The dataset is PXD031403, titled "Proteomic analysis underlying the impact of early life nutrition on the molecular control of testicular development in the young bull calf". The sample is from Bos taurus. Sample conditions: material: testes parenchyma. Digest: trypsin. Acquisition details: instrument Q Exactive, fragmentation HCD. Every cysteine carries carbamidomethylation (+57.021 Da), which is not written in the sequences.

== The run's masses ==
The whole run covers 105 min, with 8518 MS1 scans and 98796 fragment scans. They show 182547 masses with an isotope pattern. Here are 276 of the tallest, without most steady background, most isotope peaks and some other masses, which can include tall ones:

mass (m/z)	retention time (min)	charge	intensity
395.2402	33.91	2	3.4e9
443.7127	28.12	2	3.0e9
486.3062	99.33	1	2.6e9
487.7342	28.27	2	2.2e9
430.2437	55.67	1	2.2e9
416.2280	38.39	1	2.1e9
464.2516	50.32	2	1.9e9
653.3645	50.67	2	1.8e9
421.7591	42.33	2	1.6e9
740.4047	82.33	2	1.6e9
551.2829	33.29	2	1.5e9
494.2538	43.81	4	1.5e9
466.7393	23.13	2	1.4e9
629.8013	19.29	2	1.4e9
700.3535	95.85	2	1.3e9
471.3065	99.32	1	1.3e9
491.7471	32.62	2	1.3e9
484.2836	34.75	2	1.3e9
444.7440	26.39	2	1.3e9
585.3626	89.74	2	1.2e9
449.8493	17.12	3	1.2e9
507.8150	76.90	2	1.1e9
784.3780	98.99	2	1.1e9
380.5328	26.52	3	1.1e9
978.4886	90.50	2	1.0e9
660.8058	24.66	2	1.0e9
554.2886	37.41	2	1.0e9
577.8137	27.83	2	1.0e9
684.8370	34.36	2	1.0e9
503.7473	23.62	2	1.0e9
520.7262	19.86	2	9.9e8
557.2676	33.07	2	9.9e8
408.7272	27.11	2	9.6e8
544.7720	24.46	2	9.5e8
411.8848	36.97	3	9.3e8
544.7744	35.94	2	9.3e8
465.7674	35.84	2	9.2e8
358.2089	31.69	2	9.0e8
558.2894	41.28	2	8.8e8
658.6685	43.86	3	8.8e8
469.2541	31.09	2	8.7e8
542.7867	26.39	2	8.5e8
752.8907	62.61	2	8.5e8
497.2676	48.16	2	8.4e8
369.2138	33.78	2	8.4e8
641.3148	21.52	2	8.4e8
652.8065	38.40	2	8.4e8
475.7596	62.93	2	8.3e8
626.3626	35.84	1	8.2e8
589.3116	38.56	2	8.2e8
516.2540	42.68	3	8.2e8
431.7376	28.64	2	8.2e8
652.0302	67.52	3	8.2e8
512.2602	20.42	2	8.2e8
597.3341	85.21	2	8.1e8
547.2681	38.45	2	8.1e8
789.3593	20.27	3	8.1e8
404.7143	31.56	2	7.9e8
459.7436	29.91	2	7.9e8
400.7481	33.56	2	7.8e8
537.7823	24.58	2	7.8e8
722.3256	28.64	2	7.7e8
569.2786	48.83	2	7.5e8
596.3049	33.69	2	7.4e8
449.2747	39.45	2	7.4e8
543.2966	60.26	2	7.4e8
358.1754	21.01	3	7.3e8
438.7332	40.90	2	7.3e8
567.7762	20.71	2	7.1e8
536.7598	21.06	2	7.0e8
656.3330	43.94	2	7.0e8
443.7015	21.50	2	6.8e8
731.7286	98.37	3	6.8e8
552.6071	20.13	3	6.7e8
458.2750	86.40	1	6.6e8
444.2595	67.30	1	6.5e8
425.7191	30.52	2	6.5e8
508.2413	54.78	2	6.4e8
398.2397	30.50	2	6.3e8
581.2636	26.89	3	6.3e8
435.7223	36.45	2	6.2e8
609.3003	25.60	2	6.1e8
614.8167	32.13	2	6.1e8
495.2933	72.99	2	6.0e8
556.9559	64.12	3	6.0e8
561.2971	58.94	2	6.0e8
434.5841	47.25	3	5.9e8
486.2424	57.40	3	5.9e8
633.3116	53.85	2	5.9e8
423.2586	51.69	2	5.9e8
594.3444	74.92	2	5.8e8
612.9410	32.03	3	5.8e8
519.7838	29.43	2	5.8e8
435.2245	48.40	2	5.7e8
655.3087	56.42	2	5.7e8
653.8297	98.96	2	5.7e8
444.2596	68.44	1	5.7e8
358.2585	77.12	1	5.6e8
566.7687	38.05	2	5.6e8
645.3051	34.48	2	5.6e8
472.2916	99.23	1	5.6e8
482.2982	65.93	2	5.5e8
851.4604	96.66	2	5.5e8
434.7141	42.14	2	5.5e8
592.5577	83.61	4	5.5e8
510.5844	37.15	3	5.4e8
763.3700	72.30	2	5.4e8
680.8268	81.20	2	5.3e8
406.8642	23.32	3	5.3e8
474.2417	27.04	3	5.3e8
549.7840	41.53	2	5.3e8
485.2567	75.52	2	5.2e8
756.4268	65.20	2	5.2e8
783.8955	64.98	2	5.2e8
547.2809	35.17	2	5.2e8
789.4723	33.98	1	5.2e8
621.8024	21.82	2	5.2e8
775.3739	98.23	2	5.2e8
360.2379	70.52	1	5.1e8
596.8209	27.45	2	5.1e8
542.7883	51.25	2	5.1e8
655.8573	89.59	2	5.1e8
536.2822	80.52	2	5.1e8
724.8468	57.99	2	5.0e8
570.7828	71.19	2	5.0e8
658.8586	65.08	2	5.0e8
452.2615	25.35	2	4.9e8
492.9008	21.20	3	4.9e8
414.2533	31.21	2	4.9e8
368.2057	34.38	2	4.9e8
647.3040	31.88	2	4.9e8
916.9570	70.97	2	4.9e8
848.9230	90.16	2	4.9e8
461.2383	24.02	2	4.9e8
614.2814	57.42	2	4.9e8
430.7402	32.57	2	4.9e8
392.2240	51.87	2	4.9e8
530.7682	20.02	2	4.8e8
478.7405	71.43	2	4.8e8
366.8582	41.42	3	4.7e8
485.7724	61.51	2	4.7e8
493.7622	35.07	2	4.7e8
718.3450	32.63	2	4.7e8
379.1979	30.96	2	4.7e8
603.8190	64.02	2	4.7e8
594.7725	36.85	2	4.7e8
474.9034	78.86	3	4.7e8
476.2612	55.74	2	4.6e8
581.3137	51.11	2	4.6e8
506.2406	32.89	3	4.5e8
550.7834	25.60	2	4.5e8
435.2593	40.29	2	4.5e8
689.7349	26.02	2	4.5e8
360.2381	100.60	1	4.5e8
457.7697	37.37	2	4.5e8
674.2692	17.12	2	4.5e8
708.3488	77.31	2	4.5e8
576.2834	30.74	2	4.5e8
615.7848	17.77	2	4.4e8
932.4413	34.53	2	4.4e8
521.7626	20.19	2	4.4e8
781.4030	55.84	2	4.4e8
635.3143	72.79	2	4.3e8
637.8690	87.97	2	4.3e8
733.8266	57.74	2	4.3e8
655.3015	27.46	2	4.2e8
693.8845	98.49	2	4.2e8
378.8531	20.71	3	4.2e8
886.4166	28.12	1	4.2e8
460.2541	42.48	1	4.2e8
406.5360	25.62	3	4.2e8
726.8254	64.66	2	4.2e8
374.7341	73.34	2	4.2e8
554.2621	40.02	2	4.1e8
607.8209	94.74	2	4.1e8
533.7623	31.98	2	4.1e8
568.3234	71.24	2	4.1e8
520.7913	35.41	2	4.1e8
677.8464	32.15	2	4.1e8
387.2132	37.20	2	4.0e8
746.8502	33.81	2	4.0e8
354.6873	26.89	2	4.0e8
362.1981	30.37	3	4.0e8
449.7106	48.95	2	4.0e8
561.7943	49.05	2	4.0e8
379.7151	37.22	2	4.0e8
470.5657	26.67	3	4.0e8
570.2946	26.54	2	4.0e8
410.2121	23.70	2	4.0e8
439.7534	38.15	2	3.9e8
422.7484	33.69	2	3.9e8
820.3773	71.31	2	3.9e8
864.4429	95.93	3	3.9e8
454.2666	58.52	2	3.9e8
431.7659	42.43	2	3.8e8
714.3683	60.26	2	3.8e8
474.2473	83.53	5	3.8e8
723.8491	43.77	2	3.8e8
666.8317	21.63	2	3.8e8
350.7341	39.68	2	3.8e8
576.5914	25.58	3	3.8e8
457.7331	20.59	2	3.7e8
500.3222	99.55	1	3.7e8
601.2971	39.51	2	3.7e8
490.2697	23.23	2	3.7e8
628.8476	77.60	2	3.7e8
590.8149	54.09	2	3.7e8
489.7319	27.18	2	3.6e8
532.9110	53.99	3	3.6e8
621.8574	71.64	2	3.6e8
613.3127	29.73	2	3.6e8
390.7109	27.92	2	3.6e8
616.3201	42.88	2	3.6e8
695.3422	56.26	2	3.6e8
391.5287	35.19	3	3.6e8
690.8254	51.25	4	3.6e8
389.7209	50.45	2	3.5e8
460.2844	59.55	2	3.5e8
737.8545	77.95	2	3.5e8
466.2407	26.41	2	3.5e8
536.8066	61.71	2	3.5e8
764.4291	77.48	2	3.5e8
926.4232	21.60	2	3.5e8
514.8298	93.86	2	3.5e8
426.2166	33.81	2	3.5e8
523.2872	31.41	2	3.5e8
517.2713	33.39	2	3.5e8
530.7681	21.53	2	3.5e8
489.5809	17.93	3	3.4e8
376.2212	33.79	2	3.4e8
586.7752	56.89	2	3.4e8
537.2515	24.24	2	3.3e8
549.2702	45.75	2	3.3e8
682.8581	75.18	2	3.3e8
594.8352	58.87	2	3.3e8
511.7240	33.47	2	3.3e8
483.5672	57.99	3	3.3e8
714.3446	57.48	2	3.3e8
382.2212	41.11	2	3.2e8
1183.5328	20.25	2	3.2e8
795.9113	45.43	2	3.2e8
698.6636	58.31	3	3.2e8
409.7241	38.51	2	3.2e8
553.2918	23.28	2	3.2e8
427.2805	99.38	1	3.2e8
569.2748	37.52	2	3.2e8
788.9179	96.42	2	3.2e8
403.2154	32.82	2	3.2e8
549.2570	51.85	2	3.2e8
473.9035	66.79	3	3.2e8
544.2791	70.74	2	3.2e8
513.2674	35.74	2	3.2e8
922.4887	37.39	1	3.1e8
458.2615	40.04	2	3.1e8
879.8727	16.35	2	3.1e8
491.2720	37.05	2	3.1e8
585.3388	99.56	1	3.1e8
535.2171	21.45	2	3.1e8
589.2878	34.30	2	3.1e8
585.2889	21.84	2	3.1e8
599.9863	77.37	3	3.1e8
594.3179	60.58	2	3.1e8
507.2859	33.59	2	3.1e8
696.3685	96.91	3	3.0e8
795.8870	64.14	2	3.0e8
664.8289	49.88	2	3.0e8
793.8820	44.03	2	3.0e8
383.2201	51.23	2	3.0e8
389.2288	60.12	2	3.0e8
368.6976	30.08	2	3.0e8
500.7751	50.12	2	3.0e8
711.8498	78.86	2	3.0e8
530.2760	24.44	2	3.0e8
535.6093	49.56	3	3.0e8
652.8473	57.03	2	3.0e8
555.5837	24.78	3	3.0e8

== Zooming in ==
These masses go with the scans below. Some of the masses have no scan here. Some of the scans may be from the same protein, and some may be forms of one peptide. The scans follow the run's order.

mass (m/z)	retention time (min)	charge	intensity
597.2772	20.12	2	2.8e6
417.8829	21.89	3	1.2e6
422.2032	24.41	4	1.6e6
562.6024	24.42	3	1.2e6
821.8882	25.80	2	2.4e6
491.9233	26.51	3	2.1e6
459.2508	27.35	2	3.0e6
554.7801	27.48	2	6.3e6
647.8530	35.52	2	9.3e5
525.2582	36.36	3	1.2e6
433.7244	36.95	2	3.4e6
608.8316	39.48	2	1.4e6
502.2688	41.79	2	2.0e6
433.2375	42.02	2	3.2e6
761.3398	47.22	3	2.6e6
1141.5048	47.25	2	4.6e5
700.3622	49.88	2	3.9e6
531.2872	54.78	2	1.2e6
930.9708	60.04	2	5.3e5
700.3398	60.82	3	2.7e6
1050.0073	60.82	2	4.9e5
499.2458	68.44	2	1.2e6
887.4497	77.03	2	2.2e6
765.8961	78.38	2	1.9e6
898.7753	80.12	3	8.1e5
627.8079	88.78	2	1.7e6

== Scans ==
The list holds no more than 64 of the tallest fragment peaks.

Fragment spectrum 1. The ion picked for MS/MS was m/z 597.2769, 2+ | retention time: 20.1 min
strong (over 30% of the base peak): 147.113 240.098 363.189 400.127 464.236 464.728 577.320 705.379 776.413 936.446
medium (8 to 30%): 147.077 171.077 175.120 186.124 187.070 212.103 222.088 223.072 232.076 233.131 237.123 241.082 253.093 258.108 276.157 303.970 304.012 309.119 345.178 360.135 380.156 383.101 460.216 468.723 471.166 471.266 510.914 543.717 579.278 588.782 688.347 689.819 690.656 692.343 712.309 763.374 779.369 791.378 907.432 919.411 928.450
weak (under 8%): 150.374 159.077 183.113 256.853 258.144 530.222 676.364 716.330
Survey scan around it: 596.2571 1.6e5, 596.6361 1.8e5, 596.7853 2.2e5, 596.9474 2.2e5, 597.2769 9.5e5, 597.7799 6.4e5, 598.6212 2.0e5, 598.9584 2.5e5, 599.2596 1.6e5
Best hit: EQCAQLTSEK
Reliability: 99%
Could also be: none in contention
From: Golgin A4 (GOLGA4, A0A3Q1N365)
Fragment matches: 147.11 y1; 232.08 int CA; 240.10 b2-H2O; 241.08 b2-NH3; 258.11 b2; 258.14 y2-H2O; 276.16 y2; 345.18 y3-H2O; 360.14 int QCA; 363.19 y3; 400.13 b3-H2O; 460.22 y8-NH3++; 464.24 y4; 468.72 y8++; 471.17 b4-H2O; 577.32 y5; 688.35 y6-NH3; 705.38 y6; 712.31 b6-H2O; 776.41 y7; 919.41 y8-NH3; 936.45 y8

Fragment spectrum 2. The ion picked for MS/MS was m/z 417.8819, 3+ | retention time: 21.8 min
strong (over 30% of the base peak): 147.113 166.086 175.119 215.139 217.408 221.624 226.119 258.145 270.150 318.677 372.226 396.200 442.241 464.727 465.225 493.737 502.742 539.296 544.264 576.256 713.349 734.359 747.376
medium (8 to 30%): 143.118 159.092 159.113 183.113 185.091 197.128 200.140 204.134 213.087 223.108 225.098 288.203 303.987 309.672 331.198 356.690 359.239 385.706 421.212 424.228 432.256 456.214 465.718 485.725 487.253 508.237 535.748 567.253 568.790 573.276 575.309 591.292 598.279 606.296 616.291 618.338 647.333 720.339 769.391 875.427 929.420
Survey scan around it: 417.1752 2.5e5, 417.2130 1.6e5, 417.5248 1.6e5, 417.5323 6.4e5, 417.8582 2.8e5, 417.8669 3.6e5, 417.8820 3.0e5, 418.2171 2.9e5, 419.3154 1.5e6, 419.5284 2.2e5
Best hit: GLRDPPEDPQK
Reliability: 99%
Could also be: none in contention
From: TOR1AIP2 protein (TOR1AIP2, A5PKH0)
Fragment matches: 143.12 a2; 147.11 y1; 185.09 int DP-CO; 213.09 int DP; 221.62 b4++; 226.12 int PQ; 258.15 y2-NH3; 270.15 b5++; 309.67 b6-H2O++; 318.68 b6++; 372.23 y3; 424.23 b4-H2O; 442.24 b4; 487.25 y4; 539.30 b5; 544.26 b10-H2O++; 598.28 y5-H2O; 616.29 y5; 618.34 b6-H2O; 713.35 y6; 747.38 b7-H2O

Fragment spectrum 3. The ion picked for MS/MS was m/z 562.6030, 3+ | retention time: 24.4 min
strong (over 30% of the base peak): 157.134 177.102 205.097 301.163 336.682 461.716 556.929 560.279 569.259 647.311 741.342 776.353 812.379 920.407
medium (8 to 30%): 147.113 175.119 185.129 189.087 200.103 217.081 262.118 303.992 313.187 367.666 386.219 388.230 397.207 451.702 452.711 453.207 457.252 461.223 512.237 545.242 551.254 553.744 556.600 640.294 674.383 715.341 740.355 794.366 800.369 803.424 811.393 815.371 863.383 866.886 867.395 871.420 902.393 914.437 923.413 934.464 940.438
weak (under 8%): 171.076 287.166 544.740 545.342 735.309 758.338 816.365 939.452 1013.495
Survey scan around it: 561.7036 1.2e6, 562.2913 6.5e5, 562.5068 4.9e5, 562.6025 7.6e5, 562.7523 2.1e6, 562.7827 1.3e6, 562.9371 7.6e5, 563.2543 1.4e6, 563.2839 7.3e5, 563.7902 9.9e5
Best hit: QQHQTEMEELREK
Reliability: 90%
Could also be: none in contention
From: Golgin A4 (GOLGA4, A0A3Q1N365)
Fragment matches: 147.11 y1; 367.67 b6-H2O++; 545.34 y4; 556.60 precursor-H2O+++; 556.93 precursor-NH3+++; 674.38 y5; 715.34 y11++; 735.31 b6-NH3; 803.42 y6; 934.46 y7
Likely interfering peptide: GFGSESGDNVR, 2+, precursor 562.75. Ions: 175.12 y1; 205.10 b2; 262.12 b3; 388.23 y3; 560.28 y5; 647.31 y6; 776.35 y7; 863.38 y8; 920.41 y9

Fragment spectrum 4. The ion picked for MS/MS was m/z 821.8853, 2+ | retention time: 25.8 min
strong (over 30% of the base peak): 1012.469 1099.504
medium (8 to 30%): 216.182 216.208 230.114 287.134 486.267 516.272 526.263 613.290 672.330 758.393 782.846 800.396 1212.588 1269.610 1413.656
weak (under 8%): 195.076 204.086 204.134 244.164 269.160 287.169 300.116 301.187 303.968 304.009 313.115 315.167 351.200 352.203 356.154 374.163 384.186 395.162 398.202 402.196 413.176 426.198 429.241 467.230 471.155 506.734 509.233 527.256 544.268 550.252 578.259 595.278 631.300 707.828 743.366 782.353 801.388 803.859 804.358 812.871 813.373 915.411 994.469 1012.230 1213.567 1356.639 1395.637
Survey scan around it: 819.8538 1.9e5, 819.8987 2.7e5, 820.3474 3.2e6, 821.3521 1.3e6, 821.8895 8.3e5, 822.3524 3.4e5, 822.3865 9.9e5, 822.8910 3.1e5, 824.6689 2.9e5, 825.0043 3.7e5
Best hit: TQGSGLSPN(+0.98)GAGEGQGPK
Reliability: 99%
Could also be: none in contention
From: Bifunctional glutamate/proline--tRNA ligase (EPRS1, A0AAA9TMZ2)
Fragment matches: 230.11 b2; 244.16 y2; 287.13 b3; 300.12 int SPN(+0.98); 301.19 y3; 315.17 int GSGL; 356.15 b4-H2O; 374.16 b4; 413.18 b5-H2O; 429.24 y4; 486.27 y5; 506.73 y11++; 516.27 a6; 526.26 b6-H2O; 527.26 b6-NH3; 544.27 b6; 550.25 y12++; 613.29 b7-H2O; 631.30 b7; 672.33 y7; 743.37 y8; 800.40 y9; 812.87 precursor-H2O++; 813.37 precursor-NH3++; 915.41 y10; 994.47 y11-H2O; 1012.47 y11; 1099.50 y12; 1212.59 y13; 1269.61 y14; 1356.64 y15; 1395.64 y16-H2O; 1413.66 y16

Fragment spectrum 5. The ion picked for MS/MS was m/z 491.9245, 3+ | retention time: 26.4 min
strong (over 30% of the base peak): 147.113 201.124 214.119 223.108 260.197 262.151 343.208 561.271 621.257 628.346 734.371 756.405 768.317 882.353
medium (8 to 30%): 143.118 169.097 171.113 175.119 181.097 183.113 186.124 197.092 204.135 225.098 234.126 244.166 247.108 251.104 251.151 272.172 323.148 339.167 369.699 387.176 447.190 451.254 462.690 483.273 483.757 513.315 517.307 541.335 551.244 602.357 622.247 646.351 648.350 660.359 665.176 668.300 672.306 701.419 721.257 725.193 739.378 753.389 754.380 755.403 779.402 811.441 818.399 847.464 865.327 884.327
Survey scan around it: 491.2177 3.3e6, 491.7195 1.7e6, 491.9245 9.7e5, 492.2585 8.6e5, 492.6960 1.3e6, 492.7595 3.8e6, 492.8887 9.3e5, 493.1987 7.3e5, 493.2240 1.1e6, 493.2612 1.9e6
Best hit: NHHQQQVDNIIK
Reliability: 90%
Could also be: none in contention
From: Golgin A4 (GOLGA4, A0A3Q1N365)
Fragment matches: 147.11 y1; 244.17 y4++; 260.20 y2; 323.15 b5++; 387.18 b6++; 551.24 b9++; 602.36 y5; 701.42 y6

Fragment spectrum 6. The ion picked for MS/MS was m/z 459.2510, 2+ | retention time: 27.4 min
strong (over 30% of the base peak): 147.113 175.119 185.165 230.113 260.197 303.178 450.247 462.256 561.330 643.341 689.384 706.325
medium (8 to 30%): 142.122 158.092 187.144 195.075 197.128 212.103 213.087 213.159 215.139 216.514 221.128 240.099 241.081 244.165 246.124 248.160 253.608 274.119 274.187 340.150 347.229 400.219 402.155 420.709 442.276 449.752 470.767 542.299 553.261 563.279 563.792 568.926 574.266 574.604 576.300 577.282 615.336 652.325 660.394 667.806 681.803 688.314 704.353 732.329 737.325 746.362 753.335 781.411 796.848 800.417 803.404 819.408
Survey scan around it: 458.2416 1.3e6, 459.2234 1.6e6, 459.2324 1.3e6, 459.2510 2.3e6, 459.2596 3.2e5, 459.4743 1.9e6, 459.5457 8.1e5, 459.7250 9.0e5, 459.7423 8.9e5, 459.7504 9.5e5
Best hit: QEVVDVTK
Reliability: 99%
Could also be: none in contention
From: Golgin A4 (GOLGA4, A0A3Q1N365)
Fragment matches: 147.11 y1; 230.11 a2; 240.10 b2-H2O; 241.08 b2-NH3; 248.16 y2; 340.15 b3-NH3; 347.23 y3; 450.25 precursor-H2O++; 462.26 y4; 553.26 b5-H2O; 561.33 y5; 652.33 b6-H2O; 660.39 y6

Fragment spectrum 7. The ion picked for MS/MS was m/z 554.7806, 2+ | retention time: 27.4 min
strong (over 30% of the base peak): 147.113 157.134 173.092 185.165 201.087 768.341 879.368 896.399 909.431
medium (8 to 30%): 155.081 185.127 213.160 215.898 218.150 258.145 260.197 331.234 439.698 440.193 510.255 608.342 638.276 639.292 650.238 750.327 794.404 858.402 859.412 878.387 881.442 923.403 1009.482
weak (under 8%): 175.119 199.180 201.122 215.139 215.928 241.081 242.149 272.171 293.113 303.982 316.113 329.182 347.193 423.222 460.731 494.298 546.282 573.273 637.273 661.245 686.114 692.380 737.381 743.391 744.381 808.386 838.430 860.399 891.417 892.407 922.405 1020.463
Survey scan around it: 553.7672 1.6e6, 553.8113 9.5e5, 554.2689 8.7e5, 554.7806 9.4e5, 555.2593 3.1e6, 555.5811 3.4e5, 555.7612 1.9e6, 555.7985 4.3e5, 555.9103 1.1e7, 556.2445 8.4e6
Best hit: VLQEEYEAK
Reliability: 99%
Could also be: none in contention
From: Golgin A4 (GOLGA4, A0A3Q1N365)
Fragment matches: 147.11 y1; 185.17 a2; 201.12 y2-NH3; 213.16 b2; 218.15 y2; 329.18 y3-H2O; 347.19 y3; 439.70 y7-H2O++; 440.19 y7-NH3++; 510.26 y4; 639.29 y5; 750.33 y6-H2O; 768.34 y6; 878.39 y7-H2O; 879.37 y7-NH3; 891.42 b7; 896.40 y7; 1009.48 y8
Likely interfering peptide: AEDGENYAIK, 2+, precursor 555.26. Ions: 201.09 b2; 260.20 y2; 316.11 b3; 331.23 y3; 494.30 y4; 608.34 y5; 737.38 y6; 794.40 y7; 909.43 y8

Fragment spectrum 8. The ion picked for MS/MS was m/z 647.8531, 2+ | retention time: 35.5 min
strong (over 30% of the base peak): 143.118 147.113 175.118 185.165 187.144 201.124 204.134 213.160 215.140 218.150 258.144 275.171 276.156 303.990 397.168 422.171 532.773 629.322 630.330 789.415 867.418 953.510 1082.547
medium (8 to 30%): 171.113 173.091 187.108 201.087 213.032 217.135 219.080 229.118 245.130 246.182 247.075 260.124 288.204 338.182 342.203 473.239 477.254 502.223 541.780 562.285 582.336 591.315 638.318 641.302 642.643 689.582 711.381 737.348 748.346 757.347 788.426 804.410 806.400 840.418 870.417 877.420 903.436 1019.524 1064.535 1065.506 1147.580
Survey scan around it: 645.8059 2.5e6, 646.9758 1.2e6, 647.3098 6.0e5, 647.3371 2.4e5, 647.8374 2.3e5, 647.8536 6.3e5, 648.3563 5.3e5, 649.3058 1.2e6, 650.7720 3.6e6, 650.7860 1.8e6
Best hit: IVELEEHVAQK
Reliability: 99%
Could also be: none in contention
From: Golgin A4 (GOLGA4, A0A3Q1N365)
Fragment matches: 147.11 y1; 185.17 a2; 213.16 b2; 258.14 y2-NH3; 275.17 y2; 342.20 b3; 477.25 y8++; 532.77 y9-H2O++; 541.78 y9++; 582.34 y5; 591.32 y10++; 711.38 y6; 840.42 y7; 953.51 y8; 1064.54 y9-H2O; 1065.51 y9-NH3; 1082.55 y9

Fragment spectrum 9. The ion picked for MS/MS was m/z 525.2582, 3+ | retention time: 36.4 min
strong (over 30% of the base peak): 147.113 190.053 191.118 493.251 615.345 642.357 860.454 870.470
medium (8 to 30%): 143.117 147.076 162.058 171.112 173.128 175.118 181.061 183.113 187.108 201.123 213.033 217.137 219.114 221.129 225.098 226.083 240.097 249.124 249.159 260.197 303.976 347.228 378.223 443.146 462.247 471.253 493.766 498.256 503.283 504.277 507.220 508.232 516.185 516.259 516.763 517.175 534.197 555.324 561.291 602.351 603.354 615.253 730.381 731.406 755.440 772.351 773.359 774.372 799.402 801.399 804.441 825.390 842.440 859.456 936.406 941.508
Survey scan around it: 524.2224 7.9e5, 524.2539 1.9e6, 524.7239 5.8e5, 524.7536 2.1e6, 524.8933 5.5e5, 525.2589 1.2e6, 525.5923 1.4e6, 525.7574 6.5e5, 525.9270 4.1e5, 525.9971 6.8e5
Best hit: QNSGM(+15.99)VADLSAHSLK
Reliability: 99%
Could also be: none in contention
From: Protein phosphatase 1 regulatory subunit 7 (PPP1R7, Q3T0W4)
Fragment matches: 147.11 y1; 225.10 b2-H2O; 226.08 b2-NH3; 260.20 y2; 347.23 y3; 378.22 y7++; 462.25 y9-H2O++; 471.25 y9++; 516.19 b5-H2O; 517.18 b5-NH3; 534.20 b5; 555.32 y5; 615.25 b6-H2O; 642.36 y6; 755.44 y7; 870.47 y8; 941.51 y9

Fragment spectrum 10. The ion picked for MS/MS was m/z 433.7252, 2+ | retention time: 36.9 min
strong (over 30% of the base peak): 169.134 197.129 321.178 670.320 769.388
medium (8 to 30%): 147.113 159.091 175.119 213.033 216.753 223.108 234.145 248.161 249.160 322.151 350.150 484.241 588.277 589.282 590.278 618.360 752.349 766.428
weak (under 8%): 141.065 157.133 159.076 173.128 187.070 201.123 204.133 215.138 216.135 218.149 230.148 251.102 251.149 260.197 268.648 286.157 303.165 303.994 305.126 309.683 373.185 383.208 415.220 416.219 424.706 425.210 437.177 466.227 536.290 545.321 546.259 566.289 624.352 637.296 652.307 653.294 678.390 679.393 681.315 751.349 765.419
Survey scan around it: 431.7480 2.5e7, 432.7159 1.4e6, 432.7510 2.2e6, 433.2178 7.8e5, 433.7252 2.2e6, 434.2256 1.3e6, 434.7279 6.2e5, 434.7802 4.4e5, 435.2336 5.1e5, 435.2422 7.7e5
Best hit: PVWYSSK
Reliability: 99%
Could also be: none in contention
From: Bifunctional glutamate/proline--tRNA ligase (EPRS1, A0AAA9TMZ2)
Fragment matches: 147.11 y1; 159.09 imm(W); 169.13 a2; 197.13 b2; 216.14 y2-H2O; 223.11 int YS-CO; 234.15 y2; 251.10 int YS; 286.16 int VW; 303.17 y3-H2O; 321.18 y3; 350.15 int WY; 383.21 b3; 425.21 precursor-NH3++; 466.23 y4-H2O; 484.24 y4; 652.31 y5-H2O; 653.29 y5-NH3; 670.32 y5; 769.39 y6

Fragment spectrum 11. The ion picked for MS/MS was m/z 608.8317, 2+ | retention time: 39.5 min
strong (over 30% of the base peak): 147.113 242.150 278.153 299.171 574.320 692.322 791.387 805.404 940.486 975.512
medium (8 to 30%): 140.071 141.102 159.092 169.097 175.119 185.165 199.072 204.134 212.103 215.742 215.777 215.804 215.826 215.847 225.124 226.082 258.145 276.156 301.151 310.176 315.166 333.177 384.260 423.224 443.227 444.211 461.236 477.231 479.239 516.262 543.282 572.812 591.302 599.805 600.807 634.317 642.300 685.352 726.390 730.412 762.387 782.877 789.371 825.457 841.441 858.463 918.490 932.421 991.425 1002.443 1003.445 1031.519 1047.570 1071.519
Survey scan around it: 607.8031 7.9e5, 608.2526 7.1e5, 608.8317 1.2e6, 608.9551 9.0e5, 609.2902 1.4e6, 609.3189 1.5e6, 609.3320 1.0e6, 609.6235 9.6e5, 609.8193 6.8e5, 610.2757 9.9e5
Best hit: LQGILSQSQDK
Reliability: 99%
Could also be: none in contention
From: Golgin A4 (GOLGA4, A0A3Q1N365)
Fragment matches: 147.11 y1; 225.12 b2-NH3; 242.15 b2; 299.17 b3; 477.23 y4; 543.28 y10-H2O++; 692.32 y6; 805.40 y7; 918.49 y8; 975.51 y9

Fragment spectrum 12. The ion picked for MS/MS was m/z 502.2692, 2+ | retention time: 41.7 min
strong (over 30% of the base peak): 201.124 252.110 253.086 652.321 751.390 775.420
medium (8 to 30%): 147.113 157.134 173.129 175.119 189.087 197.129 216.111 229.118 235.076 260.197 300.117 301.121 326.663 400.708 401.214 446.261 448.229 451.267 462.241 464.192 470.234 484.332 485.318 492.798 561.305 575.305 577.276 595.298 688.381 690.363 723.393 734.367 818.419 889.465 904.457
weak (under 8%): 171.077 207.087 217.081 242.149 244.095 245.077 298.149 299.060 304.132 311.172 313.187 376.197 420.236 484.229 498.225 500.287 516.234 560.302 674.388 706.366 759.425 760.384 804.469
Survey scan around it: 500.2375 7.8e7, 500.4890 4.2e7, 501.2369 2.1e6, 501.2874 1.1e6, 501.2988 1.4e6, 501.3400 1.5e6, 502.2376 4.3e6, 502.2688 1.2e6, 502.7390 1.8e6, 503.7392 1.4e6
Best hit: VESLEADIK
Reliability: 99%
Could also be: none in contention
From: Golgin A4 (GOLGA4, A0A3Q1N365)
Fragment matches: 147.11 y1; 201.12 a2; 229.12 b2; 260.20 y2; 446.26 y4; 575.31 y5; 688.38 y6; 775.42 y7; 904.46 y8

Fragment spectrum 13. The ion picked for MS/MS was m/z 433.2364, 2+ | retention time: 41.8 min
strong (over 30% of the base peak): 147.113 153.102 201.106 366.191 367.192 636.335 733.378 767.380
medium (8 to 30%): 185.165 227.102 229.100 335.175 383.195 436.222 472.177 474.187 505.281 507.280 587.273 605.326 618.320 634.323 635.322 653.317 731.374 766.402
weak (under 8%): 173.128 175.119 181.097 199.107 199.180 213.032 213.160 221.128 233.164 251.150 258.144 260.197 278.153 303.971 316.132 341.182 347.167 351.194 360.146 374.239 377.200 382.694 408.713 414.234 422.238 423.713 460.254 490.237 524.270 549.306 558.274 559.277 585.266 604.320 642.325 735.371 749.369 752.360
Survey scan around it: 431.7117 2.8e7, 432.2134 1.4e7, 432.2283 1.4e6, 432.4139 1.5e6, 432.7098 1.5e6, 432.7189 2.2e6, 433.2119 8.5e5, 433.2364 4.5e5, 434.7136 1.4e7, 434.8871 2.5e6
Best hit: VLEFTEK
Reliability: 90%
Could also be: none in contention
From: Golgin A4 (GOLGA4, A0A3Q1N365)
Fragment matches: 147.11 y1; 185.17 a2; 213.16 b2; 258.14 y2-H2O; 377.20 y3; 524.27 y4; 653.32 y5; 749.37 y6-NH3; 766.40 y6
Likely interfering peptide: MPEMNIK, 2+, precursor 431.71. Ions: 229.10 b2; 260.20 y2; 374.24 y3; 505.28 y4; 634.32 y5; 731.37 y6

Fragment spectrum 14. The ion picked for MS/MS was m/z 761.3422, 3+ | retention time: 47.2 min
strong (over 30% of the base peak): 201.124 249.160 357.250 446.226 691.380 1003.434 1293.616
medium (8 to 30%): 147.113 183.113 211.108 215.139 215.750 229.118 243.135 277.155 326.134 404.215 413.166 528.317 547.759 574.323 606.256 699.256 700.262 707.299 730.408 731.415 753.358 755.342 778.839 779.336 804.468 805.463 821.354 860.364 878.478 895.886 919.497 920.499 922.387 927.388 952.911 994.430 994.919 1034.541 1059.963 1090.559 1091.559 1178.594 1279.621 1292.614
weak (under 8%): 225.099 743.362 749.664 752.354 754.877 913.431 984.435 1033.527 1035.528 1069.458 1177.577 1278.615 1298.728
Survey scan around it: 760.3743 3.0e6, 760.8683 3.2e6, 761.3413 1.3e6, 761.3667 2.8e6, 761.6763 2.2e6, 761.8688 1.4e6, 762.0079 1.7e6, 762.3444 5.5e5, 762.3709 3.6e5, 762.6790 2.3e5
Best hit: YLTNAYSRDEFTNTCPSDK
Reliability: 99%
Could also be: none in contention
From: Chloride intracellular channel protein 4 (CLIC4, Q9XSA7)
Fragment matches: 147.11 y1; 249.16 a2; 277.16 b2; 446.23 y4; 606.26 y5; 707.30 y6; 755.34 precursor-H2O+++; 778.84 y13++; 779.34 y13++ iso1; 821.35 y7; 860.36 y14++; 895.89 y15++; 922.39 y8; 952.91 y16++; 994.43 y17-H2O++; 994.92 y17-NH3++; 1003.43 y17++; 1059.96 y18++; 1069.46 y9

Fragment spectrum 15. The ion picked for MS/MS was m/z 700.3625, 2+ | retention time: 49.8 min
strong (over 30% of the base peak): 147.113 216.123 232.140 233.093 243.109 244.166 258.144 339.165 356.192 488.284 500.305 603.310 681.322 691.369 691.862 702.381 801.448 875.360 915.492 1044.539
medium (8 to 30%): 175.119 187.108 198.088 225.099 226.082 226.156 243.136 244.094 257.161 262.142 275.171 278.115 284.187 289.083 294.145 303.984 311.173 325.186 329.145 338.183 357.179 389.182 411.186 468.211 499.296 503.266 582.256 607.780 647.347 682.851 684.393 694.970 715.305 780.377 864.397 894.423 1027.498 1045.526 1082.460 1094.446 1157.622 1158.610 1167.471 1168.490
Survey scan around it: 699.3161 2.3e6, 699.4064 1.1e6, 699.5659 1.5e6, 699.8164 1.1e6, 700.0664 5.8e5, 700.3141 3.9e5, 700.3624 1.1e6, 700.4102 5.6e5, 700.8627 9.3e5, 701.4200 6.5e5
Best hit: QNLENVVDNVQK
Reliability: 99%
Could also be: none in contention
From: Golgin A4 (GOLGA4, A0A3Q1N365)
Fragment matches: 147.11 y1; 225.10 b2-H2O; 226.08 b2-NH3; 243.11 b2; 243.14 int LE; 244.09 int EN; 257.16 y2-H2O; 258.14 y2-NH3; 275.17 y2; 329.15 int VDN; 338.18 b3-H2O; 339.17 b3-NH3; 356.19 b3; 357.18 int NLE; 468.21 b4-NH3; 488.28 y4; 582.26 b5-NH3; 603.31 y5; 681.32 b6-NH3; 702.38 y6; 801.45 y7; 894.42 b8-H2O; 915.49 y8; 1027.50 y9-NH3; 1044.54 y9; 1157.62 y10

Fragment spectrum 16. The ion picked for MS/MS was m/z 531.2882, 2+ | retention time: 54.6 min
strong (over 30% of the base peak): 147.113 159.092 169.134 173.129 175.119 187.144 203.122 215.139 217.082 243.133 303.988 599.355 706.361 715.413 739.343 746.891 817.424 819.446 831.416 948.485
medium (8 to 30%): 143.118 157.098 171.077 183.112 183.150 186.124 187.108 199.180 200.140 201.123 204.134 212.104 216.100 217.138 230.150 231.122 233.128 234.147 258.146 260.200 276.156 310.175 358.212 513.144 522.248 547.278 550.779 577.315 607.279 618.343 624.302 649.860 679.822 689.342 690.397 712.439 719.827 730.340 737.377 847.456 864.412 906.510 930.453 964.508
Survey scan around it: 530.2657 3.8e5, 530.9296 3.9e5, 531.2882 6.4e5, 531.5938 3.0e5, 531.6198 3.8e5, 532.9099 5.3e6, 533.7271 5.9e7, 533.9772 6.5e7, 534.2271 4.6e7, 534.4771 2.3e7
Best hit: IEIEELTSK
Reliability: 99%
Could also be: none in contention
From: Golgin A4 (GOLGA4, A0A3Q1N365)
Fragment matches: 147.11 y1; 215.14 a2; 234.15 y2; 243.13 b2; 577.32 y5; 689.34 y6-NH3; 706.36 y6; 819.45 y7; 948.49 y8

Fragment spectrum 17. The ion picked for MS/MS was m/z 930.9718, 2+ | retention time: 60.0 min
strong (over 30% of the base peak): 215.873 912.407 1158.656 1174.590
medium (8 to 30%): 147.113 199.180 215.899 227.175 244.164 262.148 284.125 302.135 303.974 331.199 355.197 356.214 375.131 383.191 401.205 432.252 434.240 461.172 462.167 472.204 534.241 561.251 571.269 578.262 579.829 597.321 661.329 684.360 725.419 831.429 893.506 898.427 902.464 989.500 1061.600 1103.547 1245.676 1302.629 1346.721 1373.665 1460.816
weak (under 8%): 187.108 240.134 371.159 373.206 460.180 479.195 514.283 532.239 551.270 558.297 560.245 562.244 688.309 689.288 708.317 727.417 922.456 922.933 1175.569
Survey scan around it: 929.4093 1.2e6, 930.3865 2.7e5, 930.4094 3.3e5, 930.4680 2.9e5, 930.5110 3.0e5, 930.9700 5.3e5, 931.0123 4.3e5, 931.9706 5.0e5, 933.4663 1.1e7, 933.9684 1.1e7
Best hit: ILEMAQANSAGINDAVSR with an M+1 precursor
Reliability: 99%
Could also be: none in contention
From: Golgin A4 (GOLGA4, A0A3Q1N365)
Fragment matches: 199.18 a2; 227.18 b2; 262.15 y2; 356.21 b3; 432.25 y4; 558.30 b5; 661.33 y6; 831.43 y8; 902.46 y9; 989.50 y10; 1103.55 y11; 1174.59 y12; 1302.63 y13; 1373.67 y14

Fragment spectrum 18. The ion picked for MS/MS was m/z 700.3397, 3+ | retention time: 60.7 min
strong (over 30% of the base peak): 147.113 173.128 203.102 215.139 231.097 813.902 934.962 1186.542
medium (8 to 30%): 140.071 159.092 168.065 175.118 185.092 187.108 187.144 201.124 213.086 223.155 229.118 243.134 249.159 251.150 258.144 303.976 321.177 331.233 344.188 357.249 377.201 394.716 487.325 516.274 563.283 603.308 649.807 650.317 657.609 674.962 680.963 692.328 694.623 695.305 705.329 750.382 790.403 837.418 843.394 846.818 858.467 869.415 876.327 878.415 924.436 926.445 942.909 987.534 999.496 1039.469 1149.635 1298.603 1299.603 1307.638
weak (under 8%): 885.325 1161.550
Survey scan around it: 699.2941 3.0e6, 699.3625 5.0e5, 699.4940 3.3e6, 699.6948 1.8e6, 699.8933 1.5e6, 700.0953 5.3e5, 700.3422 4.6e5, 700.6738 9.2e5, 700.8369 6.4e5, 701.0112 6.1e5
Best hit: TELESLQHQQDNIWTEK
Reliability: 99%
Could also be: none in contention
From: Golgin A4 (GOLGA4, A0A3Q1N365)
Fragment matches: 147.11 y1; 159.09 imm(W); 173.13 int SL-CO; 201.12 int SL; 203.10 a2; 213.09 b2-H2O; 231.10 b2; 243.13 int EL; 258.14 y2-H2O; 344.19 b3; 377.20 y3; 563.28 y4; 649.81 y10++; 705.33 y11-NH3++; 790.40 y6; 813.90 y13++; 869.42 y14-H2O++; 878.42 y14++; 926.45 y15-NH3++; 934.96 y15++; 999.50 y16++; 1161.55 y9; 1298.60 y10; 1299.60 y10 iso1
Likely interfering peptide: LTFDSSFSPNTGK, 2+, precursor 700.84. Ions: 215.14 b2; 516.27 y5; 603.31 y6; 750.38 y7; 924.44 y9; 1039.47 y10; 1186.54 y11

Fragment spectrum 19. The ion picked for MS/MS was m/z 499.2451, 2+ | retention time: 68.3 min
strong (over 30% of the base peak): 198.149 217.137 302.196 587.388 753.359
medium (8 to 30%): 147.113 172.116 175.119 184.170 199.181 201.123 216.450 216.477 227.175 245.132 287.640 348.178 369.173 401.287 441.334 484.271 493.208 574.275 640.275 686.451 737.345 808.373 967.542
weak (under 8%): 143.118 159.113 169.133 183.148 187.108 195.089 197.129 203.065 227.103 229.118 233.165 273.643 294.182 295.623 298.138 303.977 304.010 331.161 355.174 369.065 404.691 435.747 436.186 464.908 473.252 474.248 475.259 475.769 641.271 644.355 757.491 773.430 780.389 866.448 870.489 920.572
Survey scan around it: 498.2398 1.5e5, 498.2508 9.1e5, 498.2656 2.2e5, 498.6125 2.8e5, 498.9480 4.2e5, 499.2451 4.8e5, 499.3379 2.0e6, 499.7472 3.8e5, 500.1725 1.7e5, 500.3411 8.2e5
Best hit: MLLFGCEK
Reliability: 99%
Could also be: none in contention
From: Golgin A4 (GOLGA4, A0A3Q1N365)
Fragment matches: 147.11 y1; 217.14 a2; 245.13 b2; 436.19 y3; 493.21 y4; 640.28 y5; 753.36 y6; 866.45 y7

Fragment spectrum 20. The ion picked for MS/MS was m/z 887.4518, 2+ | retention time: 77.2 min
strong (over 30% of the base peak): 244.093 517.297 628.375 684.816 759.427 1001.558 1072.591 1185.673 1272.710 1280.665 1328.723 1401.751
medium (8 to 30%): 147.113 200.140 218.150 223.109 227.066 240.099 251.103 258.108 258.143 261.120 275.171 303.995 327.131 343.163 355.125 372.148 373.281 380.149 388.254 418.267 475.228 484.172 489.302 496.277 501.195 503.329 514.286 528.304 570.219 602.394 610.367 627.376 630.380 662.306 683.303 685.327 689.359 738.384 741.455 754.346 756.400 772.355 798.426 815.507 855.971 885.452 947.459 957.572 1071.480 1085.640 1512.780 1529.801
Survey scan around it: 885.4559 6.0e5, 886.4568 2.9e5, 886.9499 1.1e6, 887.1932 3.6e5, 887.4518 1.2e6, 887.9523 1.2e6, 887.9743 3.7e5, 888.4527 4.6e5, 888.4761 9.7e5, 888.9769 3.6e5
Best hit: DQQESLALEELELQK with an M+1 precursor
Reliability: 99%
Could also be: none in contention
From: Golgin A4 (GOLGA4, A0A3Q1N365)
Fragment matches: 147.11 y1; 227.07 b2-NH3; 240.10 int QE-H2O; 244.09 b2; 258.11 int QE; 258.14 y2-NH3; 275.17 y2; 355.13 b3-NH3; 372.15 b3; 388.25 y3; 484.17 b4-NH3; 501.20 b4; 517.30 y4; 570.22 b5-H2O; 630.38 y5; 683.30 b6-H2O; 754.35 b7-H2O; 756.40 y13-H2O++; 759.43 y6; 772.36 b7; 1001.56 y8; 1072.59 y9; 1185.67 y10; 1272.71 y11; 1401.75 y12; 1512.78 y13-NH3; 1529.80 y13

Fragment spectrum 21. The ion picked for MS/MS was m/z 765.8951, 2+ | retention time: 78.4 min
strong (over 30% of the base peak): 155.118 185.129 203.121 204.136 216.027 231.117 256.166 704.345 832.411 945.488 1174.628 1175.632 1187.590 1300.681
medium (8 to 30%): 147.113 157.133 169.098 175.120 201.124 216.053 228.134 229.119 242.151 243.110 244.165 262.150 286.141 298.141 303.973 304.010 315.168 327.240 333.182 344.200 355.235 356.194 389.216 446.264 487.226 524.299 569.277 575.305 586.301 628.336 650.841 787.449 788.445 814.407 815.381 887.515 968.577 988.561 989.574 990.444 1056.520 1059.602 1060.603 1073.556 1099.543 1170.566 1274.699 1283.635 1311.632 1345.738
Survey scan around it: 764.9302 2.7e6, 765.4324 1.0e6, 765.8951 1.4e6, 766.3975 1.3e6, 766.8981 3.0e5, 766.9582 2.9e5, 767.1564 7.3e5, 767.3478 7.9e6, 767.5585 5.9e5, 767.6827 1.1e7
Best hit: VMINQLQEELEGK
Reliability: 99%
Could also be: none in contention
From: Golgin A4 (GOLGA4, A0A3Q1N365)
Fragment matches: 147.11 y1; 203.12 a2; 204.14 y2; 228.13 int IN; 231.12 b2; 242.15 int QL; 243.11 int NQ; 315.17 y3-H2O; 333.18 y3; 344.20 b3; 356.19 int INQ; 446.26 y4; 569.28 b5-NH3; 575.31 y5; 586.30 b5; 650.84 y11++; 704.35 y6; 814.41 y7-H2O; 815.38 y7-NH3; 832.41 y7; 945.49 y8; 1056.52 y9-NH3; 1073.56 y9; 1170.57 y10-NH3; 1187.59 y10; 1283.64 y11-NH3; 1300.68 y11

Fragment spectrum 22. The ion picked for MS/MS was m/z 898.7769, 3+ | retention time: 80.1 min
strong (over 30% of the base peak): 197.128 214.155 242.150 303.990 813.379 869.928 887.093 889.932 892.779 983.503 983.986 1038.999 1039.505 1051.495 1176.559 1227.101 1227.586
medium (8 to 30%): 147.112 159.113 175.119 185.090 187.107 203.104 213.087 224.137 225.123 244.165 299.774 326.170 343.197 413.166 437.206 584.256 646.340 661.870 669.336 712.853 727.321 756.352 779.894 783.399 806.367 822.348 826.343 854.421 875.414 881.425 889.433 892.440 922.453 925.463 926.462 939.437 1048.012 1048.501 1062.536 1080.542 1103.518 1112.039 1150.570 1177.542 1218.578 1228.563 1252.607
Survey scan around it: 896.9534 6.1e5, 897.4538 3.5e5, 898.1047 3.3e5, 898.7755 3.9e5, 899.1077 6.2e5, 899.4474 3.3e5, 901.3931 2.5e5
Best hit: QLTEEQNILNSSFQHAAHQLEEK
Reliability: 99%
Could also be: none in contention
From: Golgin A4 (GOLGA4, A0A3Q1N365)
Fragment matches: 147.11 y1; 203.10 y3++; 214.16 a2; 224.14 b2-H2O; 225.12 b2-NH3; 242.15 b2; 326.17 b3-NH3; 343.20 b3; 584.26 b5-NH3; 646.34 y5; 669.34 y11++; 712.85 y12++; 756.35 y13++; 783.40 y6; 813.38 y14++; 826.34 b7-NH3; 854.42 y7; 869.93 y15++; 892.78 precursor-H2O+++; 925.46 y8; 926.46 y16++; 939.44 b8-NH3; 983.50 y17++; 1039.00 y18-NH3++; 1039.51 y18-NH3++ iso1; 1062.54 y9; 1103.52 y19-NH3++; 1112.04 y19++; 1176.56 y20++; 1218.58 y21-NH3++; 1227.10 y21++; 1252.61 b11-H2O

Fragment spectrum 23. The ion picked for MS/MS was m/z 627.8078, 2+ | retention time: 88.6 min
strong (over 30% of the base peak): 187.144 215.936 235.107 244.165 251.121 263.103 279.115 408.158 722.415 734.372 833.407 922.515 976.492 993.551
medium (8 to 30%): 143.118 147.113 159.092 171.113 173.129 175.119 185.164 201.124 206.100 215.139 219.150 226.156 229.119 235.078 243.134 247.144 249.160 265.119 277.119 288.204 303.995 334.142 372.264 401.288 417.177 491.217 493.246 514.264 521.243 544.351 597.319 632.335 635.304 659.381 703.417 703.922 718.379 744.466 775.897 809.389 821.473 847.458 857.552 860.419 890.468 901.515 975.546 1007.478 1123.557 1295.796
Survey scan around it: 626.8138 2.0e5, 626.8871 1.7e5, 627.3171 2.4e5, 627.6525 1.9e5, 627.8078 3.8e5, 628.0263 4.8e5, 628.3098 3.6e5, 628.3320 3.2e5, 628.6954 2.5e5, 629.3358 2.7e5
Best hit: MFEIVFEDPK
Reliability: 99%
Could also be: none in contention
From: Bifunctional glutamate/proline--tRNA ligase (EPRS1, A0AAA9TMZ2)
Fragment matches: 147.11 y1; 226.16 y2-H2O; 244.17 y2; 251.12 a2; 279.12 b2; 408.16 b3; 491.22 int VFED; 493.25 a4; 521.24 b4; 635.30 y5; 734.37 y6; 847.46 y7; 976.49 y8; 1123.56 y9

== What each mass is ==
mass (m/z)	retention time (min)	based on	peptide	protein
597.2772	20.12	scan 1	EQCAQLTSEK	GOLGA4
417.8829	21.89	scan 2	GLRDPPEDPQK	TOR1AIP2
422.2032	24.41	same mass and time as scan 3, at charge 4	QQHQTEMEELREK	GOLGA4
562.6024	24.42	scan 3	QQHQTEMEELREK	GOLGA4
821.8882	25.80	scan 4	TQGSGLSPN(+0.98)GAGEGQGPK	EPRS1
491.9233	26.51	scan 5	NHHQQQVDNIIK	GOLGA4
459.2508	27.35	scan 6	QEVVDVTK	GOLGA4
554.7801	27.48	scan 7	VLQEEYEAK	GOLGA4
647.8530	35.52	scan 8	IVELEEHVAQK	GOLGA4
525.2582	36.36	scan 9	QNSGM(+15.99)VADLSAHSLK	PPP1R7
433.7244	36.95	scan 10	PVWYSSK	EPRS1
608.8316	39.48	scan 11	LQGILSQSQDK	GOLGA4
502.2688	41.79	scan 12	VESLEADIK	GOLGA4
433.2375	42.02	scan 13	VLEFTEK	GOLGA4
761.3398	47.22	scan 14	YLTNAYSRDEFTNTCPSDK	CLIC4
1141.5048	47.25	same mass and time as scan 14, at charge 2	YLTNAYSRDEFTNTCPSDK	CLIC4
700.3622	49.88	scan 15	QNLENVVDNVQK	GOLGA4
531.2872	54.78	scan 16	IEIEELTSK	GOLGA4
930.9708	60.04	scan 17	ILEMAQANSAGINDAVSR with an M+1 precursor	GOLGA4
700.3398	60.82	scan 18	TELESLQHQQDNIWTEK	GOLGA4
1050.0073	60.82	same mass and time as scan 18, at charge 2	TELESLQHQQDNIWTEK	GOLGA4
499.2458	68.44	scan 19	MLLFGCEK	GOLGA4
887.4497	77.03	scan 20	DQQESLALEELELQK with an M+1 precursor	GOLGA4
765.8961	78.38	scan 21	VMINQLQEELEGK	GOLGA4
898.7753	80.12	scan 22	QLTEEQNILNSSFQHAAHQLEEK	GOLGA4
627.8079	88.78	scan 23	MFEIVFEDPK	EPRS1

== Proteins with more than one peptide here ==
- Scans 1, 3, 5, 6, 7, 8, 11, 12, 13, 15, 16, 17, 18, 19, 20, 21 and 22: 17 peptides of Golgin A4 (GOLGA4, A0A3Q1N365). These scans cover residues 224-234, 356-365, 513-520, 578-592, 662-678, 684-696, 778-789, 827-835, 988-996, 1051-1068, 1128-1135, 1219-1225, 1328-1350, 1575-1585, 1841-1853, 1878-1889 and 1921-1929 of its 2359 residues.
- Scans 4, 10 and 23: 3 peptides of Bifunctional glutamate/proline--tRNA ligase (EPRS1, A0AAA9TMZ2). These scans cover residues 550-556, 998-1015 and 1257-1266 of its 1518 residues.